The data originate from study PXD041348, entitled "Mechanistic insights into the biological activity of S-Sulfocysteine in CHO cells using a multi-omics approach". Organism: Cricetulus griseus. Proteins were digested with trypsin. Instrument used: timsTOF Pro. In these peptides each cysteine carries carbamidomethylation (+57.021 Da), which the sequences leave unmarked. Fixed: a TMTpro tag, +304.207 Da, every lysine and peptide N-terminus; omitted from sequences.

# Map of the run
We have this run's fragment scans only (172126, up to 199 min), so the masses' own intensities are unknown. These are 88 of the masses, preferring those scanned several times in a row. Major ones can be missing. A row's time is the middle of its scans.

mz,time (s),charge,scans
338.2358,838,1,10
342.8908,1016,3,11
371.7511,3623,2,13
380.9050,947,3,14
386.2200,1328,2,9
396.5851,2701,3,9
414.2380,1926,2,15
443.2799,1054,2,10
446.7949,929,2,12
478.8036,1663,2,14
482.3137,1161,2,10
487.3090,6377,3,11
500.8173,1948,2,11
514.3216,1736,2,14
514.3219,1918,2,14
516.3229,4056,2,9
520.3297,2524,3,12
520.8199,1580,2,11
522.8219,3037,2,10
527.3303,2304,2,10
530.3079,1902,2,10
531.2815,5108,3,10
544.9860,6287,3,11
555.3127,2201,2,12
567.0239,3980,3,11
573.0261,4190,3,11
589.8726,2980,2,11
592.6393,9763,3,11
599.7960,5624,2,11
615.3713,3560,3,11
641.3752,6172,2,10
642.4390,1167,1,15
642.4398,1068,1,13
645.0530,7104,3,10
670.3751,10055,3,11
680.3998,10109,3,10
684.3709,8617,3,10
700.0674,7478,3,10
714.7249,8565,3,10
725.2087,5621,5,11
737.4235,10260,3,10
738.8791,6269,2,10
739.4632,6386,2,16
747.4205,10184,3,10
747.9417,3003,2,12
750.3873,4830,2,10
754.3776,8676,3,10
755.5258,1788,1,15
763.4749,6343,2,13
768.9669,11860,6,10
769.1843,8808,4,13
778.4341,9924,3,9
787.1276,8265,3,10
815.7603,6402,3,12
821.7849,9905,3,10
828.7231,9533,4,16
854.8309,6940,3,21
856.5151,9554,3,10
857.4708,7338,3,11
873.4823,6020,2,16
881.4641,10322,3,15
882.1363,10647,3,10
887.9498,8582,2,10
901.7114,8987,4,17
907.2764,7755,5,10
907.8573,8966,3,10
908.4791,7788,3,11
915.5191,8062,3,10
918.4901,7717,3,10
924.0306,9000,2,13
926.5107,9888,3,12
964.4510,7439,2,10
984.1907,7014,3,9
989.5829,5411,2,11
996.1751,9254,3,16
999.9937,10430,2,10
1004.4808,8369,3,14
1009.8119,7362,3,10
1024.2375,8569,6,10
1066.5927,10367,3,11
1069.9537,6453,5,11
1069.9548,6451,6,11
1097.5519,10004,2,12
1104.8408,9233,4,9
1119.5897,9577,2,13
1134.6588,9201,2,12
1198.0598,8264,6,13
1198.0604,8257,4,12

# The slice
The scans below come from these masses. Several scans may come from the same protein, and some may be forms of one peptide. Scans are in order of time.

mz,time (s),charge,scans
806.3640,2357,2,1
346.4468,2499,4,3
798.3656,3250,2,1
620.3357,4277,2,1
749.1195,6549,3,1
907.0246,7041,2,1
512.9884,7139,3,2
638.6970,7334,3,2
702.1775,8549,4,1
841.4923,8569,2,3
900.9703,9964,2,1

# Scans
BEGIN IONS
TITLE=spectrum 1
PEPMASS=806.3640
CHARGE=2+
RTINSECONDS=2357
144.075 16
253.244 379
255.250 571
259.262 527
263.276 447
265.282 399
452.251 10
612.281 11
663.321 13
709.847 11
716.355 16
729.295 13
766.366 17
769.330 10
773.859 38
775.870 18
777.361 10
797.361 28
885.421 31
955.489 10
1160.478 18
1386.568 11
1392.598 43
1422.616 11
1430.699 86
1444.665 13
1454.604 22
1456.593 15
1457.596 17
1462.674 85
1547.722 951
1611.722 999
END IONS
Identified fragments: 1611.722 -> precursor, 885.421 -> y4, 797.361 -> precursor-H2O++, 1160.478 -> y6, 612.281 -> b2, 452.251 -> b1
Peptide matches:
#1 M[Oxidation]CDNCCK 90%
Source protein: ATP-dependent DNA helicase (Recql, G3HH18)

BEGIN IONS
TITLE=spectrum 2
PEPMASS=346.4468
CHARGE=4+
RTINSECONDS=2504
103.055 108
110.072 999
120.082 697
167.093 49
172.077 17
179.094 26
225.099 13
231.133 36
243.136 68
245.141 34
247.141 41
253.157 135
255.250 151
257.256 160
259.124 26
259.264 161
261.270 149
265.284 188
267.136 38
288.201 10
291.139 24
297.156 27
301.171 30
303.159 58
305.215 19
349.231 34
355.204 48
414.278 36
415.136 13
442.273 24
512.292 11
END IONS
Identified fragments: 110.072 -> imm. H, 120.082 -> imm. F, 414.278 -> a1, 442.273 -> b1, 305.215 -> tag ion, 225.099 -> internal-SH, 512.292 -> y4, 288.201 -> y2
Peptide matches:
#1 HFNAPSHIR 90%
Source protein: Large ribosomal subunit protein uL24 (Rpl26, A0A3L7GMJ6)

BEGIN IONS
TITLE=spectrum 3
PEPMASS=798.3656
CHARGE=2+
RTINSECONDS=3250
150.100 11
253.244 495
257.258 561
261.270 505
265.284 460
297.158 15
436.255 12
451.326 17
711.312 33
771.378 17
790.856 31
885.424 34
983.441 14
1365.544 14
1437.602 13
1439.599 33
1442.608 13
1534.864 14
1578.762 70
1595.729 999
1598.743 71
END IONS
Identified fragments: 1595.729 -> precursor, 885.424 -> y4, 711.312 -> b3, 771.378 -> y3, 436.255 -> b1
Peptide matches:
#1 MCDNCCK 90%
Source protein: ATP-dependent DNA helicase (Recql, G3HH18)

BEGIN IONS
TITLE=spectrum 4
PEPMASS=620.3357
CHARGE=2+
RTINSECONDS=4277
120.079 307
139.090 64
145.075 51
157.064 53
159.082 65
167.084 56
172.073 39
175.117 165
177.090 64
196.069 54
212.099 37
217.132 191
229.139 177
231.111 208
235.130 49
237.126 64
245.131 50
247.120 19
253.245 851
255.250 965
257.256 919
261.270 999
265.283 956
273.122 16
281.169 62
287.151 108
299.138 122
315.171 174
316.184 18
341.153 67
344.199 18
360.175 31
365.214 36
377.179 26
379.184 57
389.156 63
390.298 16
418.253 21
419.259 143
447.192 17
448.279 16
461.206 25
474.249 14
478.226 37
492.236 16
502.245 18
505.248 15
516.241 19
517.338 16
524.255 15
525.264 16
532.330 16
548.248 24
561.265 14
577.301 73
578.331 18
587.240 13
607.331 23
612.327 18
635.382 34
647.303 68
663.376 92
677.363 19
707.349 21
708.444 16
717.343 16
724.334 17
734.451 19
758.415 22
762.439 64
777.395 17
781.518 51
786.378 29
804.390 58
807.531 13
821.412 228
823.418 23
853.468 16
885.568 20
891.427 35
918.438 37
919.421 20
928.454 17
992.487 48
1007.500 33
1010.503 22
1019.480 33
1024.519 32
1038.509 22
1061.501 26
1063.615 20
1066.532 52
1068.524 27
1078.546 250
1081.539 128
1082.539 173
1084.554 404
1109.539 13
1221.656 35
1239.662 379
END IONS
Identified fragments: 1239.662 -> precursor, 120.079 -> imm. F, 821.412 -> y7, 175.117 -> y1, 419.259 -> b1, 663.376 -> b3, 577.301 -> y5, 762.439 -> b4, 804.390 -> y7-NH3, 478.226 -> y4, 635.382 -> a3, 377.179 -> y3, 461.206 -> y4-NH3, 707.349 -> y6-NH3, 734.451 -> a4, 273.122 -> y2-NH3
Peptide matches:
#1 NPFVTSDR 45%
#2 none of these 55%
Source protein: Large ribosomal subunit protein uL24 (Rpl26, A0A3L7GMJ6), if the peptide is right

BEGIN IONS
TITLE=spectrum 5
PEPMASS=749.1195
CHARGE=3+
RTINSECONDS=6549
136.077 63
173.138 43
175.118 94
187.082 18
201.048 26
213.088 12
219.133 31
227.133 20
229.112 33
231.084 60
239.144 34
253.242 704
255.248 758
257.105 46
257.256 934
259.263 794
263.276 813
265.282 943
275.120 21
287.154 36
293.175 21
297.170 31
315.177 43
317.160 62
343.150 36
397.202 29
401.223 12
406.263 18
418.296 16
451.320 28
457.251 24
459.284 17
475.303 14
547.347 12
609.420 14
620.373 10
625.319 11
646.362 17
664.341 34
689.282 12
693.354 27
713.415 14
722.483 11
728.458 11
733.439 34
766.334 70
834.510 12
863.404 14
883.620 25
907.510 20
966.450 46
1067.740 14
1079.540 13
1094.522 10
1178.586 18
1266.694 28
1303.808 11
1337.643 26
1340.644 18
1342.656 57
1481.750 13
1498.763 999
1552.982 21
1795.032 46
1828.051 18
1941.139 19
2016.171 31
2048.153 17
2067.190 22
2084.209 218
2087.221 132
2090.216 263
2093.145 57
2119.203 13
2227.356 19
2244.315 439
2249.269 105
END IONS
Identified fragments: 966.450 -> b6, 1795.032 -> b11, 451.320 -> y1, 693.354 -> b3, 883.620 -> y2, 1552.982 -> y9, 1828.051 -> y11, 1178.586 -> b8, 418.296 -> b1, 1067.740 -> y4, 1079.540 -> b7, 834.510 -> y10++
Peptide matches:
#1 LCDSGELVAIKK 90%
Source protein: Glycogen synthase kinase-3 beta (Gsk3b, A0A9J7K7C7)

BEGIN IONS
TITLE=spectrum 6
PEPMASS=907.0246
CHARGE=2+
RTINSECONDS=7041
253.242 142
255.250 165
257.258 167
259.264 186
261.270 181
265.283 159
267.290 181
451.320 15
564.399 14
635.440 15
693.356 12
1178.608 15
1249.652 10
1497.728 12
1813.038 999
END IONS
Against scan 5, the neutral mass is about 432.30 Da lighter. The peaks in common include that scan's b3, b8 and y1. Shifted by that mass: that scan's y4 to 635.440 (y3 here).
Identified fragments: 1813.038 -> precursor, 1178.608 -> b8, 451.320 -> y1, 635.440 -> y3, 564.399 -> y2, 693.356 -> b3, 1249.652 -> b9
Peptide matches:
#1 LCDSGELVAIK 90%
Source protein: Glycogen synthase kinase-3 beta (Gsk3b, A0A9J7K7C7)

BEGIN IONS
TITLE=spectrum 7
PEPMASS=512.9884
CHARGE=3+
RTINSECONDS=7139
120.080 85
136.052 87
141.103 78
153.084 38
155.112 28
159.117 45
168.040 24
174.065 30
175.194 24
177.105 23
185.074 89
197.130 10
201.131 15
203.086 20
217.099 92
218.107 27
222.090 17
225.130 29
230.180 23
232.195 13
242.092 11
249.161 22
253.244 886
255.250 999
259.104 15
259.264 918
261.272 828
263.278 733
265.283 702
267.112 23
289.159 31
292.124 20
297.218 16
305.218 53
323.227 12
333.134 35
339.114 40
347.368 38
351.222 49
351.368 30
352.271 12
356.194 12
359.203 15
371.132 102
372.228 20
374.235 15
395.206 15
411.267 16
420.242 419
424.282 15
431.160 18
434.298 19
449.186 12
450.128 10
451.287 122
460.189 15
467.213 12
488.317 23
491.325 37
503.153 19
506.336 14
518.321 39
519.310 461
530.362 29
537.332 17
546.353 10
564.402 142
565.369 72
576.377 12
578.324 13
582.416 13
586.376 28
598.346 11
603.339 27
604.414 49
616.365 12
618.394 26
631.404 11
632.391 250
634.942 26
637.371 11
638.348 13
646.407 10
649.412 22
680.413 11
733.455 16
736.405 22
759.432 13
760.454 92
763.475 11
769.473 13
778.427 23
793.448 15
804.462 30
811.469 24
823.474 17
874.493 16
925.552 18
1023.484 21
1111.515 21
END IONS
Identified fragments: 519.310 -> b2, 420.242 -> b1, 632.391 -> b3, 564.402 -> y2, 760.454 -> b4, 434.298 -> y1-NH3, 874.493 -> b5
Peptide matches:
#1 DVLQNVLK 70%
#2 none of these 30%
Source protein: ATP-dependent DNA helicase (Recql, G3HH18), if the peptide is right

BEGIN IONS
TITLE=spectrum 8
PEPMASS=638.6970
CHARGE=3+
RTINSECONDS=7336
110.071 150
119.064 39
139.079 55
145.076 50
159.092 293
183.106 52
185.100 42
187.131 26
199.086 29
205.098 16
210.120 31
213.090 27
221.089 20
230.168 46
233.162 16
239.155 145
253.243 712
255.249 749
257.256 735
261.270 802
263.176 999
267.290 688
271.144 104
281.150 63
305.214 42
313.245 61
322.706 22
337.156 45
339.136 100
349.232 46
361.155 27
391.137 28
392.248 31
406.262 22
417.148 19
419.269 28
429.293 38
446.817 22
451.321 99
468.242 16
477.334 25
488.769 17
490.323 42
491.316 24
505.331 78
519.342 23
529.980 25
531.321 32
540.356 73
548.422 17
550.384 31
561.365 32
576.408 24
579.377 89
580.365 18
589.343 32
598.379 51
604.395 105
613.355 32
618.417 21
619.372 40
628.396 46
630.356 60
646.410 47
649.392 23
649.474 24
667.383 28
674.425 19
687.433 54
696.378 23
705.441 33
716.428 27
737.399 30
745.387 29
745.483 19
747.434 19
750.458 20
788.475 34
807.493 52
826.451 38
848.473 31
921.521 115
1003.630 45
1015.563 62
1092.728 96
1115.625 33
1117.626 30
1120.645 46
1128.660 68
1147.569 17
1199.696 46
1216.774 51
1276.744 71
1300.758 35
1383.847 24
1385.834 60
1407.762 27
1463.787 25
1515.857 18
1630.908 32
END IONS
Identified fragments: 159.092 -> imm. W, 921.521 -> b6, 604.395 -> b3, 451.321 -> y1, 579.377 -> y2, 505.331 -> b2, 687.433 -> b4-H2O, 807.493 -> y4, 305.214 -> tag ion, 788.475 -> b5-H2O, 705.441 -> b4, 561.365 -> y2-H2O, 392.248 -> b1, 1463.787 -> b10, 477.334 -> a2, 576.408 -> a3, 696.378 -> y9-H2O++, 488.769 -> y5-NH3++
Peptide matches:
#1 SIVTTDWDLQK 90%
Source protein: Proprotein convertase subtilisin/kexin type 7 (Pcsk7, G3IAK2)
Probable co-eluting peptide: LIDVLENR [z=2] - 630.356 -> y5, 646.410 -> b3, 745.387 -> y6, 745.483 -> b4

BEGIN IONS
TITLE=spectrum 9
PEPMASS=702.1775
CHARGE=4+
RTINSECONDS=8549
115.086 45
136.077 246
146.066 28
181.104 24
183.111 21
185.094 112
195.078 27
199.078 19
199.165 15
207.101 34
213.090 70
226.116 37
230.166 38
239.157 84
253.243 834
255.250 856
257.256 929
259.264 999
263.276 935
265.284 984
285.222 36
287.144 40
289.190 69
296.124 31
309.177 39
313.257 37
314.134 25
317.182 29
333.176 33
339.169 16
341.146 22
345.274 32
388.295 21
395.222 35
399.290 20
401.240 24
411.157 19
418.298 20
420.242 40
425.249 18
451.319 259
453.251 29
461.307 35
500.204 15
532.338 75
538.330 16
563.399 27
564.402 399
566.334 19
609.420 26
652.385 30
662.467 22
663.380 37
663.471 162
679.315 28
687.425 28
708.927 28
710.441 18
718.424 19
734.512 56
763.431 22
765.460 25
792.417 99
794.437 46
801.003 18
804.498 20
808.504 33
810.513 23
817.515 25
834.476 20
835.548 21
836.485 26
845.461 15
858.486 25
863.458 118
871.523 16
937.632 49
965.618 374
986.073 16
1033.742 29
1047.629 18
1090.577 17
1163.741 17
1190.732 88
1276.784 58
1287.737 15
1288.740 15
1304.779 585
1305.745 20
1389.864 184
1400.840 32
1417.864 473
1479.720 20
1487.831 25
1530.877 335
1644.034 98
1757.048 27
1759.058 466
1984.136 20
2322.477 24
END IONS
Identified fragments: 1304.779 -> b6, 1417.864 -> b7, 1759.058 -> b10, 564.402 -> y2, 965.618 -> b3, 451.319 -> y1, 1389.864 -> a7, 663.471 -> y3, 1644.034 -> b9, 1190.732 -> b5, 1276.784 -> a6, 734.512 -> y4, 937.632 -> a3, 420.242 -> b1, 1400.840 -> b7-NH3, 296.124 -> internal-PDT-H2O, 314.134 -> internal-PDT, 835.548 -> y5, 1047.629 -> y7, 871.523 -> b10-NH3++, 986.073 -> b12++, 1288.740 -> b6-NH3 M+1, 1287.737 -> b6-NH3
Peptide matches:
#1 DIKPQNLLLDPDTAVLK 99%
Source protein: Glycogen synthase kinase-3 beta (Gsk3b, A0A9J7K7C7)

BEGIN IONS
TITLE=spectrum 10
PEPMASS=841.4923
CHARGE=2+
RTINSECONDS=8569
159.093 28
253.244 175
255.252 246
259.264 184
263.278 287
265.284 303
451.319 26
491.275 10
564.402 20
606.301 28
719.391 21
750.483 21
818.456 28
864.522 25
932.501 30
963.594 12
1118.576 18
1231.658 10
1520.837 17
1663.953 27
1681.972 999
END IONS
Identified fragments: 1681.972 -> precursor, 932.501 -> b7, 818.456 -> b5, 451.319 -> y1, 864.522 -> y6, 750.483 -> y4, 719.391 -> b4, 963.594 -> y7, 1231.658 -> b10
Peptide matches:
#1 AVEDVGGEIGK 55%
#2 AVEDVGGEGIK 5%
#3 none of these 40%
These differ by one swap of neighbours.
Source protein: Uncharacterized protein (I79_003971, G3H1E6), if the peptide is right

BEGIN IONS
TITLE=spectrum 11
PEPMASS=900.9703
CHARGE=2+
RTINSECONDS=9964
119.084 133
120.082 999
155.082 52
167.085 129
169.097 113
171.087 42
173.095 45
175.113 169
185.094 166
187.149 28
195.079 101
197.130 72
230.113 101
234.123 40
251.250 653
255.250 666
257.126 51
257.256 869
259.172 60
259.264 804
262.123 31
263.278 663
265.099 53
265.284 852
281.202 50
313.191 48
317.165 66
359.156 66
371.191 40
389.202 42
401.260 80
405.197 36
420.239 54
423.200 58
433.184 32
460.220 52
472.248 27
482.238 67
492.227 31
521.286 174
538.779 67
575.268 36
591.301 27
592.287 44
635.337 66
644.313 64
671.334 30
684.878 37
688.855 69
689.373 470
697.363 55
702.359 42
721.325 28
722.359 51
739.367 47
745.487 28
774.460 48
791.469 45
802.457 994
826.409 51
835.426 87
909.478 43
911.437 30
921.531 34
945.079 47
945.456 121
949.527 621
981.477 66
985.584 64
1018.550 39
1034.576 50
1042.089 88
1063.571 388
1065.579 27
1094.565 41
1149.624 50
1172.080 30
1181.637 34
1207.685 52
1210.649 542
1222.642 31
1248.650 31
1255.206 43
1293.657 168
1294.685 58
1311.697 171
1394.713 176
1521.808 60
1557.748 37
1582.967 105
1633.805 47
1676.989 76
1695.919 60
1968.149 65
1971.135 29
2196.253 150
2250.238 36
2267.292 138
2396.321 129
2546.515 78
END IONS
Identified fragments: 120.082 -> imm. F, 802.457 -> b5, 949.527 -> b6, 1210.649 -> b8, 689.373 -> b4, 1063.571 -> b7, 1394.713 -> b10-H2O, 521.286 -> b2, 1311.697 -> b9, 1293.657 -> b9-H2O, 981.477 -> y8-H2O, 359.156 -> internal-TQE, 420.239 -> b1, 774.460 -> a5, 389.202 -> y3, 1094.565 -> y9-H2O, 371.191 -> y3-H2O, 921.531 -> a6, 591.301 -> y5
Peptide matches:
#1 DTPALFNFTTQEL 99%
Source protein: Glycogen synthase kinase-3 beta (Gsk3b, A0A9J7K7C7)

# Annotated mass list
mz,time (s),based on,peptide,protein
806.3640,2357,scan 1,M[Oxidation]CDNCCK,Recql
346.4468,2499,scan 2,HFNAPSHIR,Rpl26
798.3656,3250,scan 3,MCDNCCK,Recql
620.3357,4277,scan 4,NPFVTSDR (only a guess),"Rpl26, if the peptide is right"
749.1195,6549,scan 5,LCDSGELVAIKK,Gsk3b
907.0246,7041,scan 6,LCDSGELVAIK,Gsk3b
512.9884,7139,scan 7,DVLQNVLK (uncertain),"Recql, if the peptide is right"
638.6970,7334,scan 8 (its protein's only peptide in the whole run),SIVTTDWDLQK,Pcsk7 (rests on one peptide)
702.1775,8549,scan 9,DIKPQNLLLDPDTAVLK,Gsk3b
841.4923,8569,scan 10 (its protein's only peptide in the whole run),AVEDVGGEIGK (uncertain),"Uncharacterized protein (G3H1E6), if the peptide is right (rests on one peptide)"
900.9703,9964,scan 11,DTPALFNFTTQEL,Gsk3b

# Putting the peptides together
- Scans 5, 6, 9 and 11: 4 peptides of Glycogen synthase kinase-3 beta (Gsk3b, A0A9J7K7C7). These scans cover residues 75-86, 181-197 and 368-380 of its 449 residues.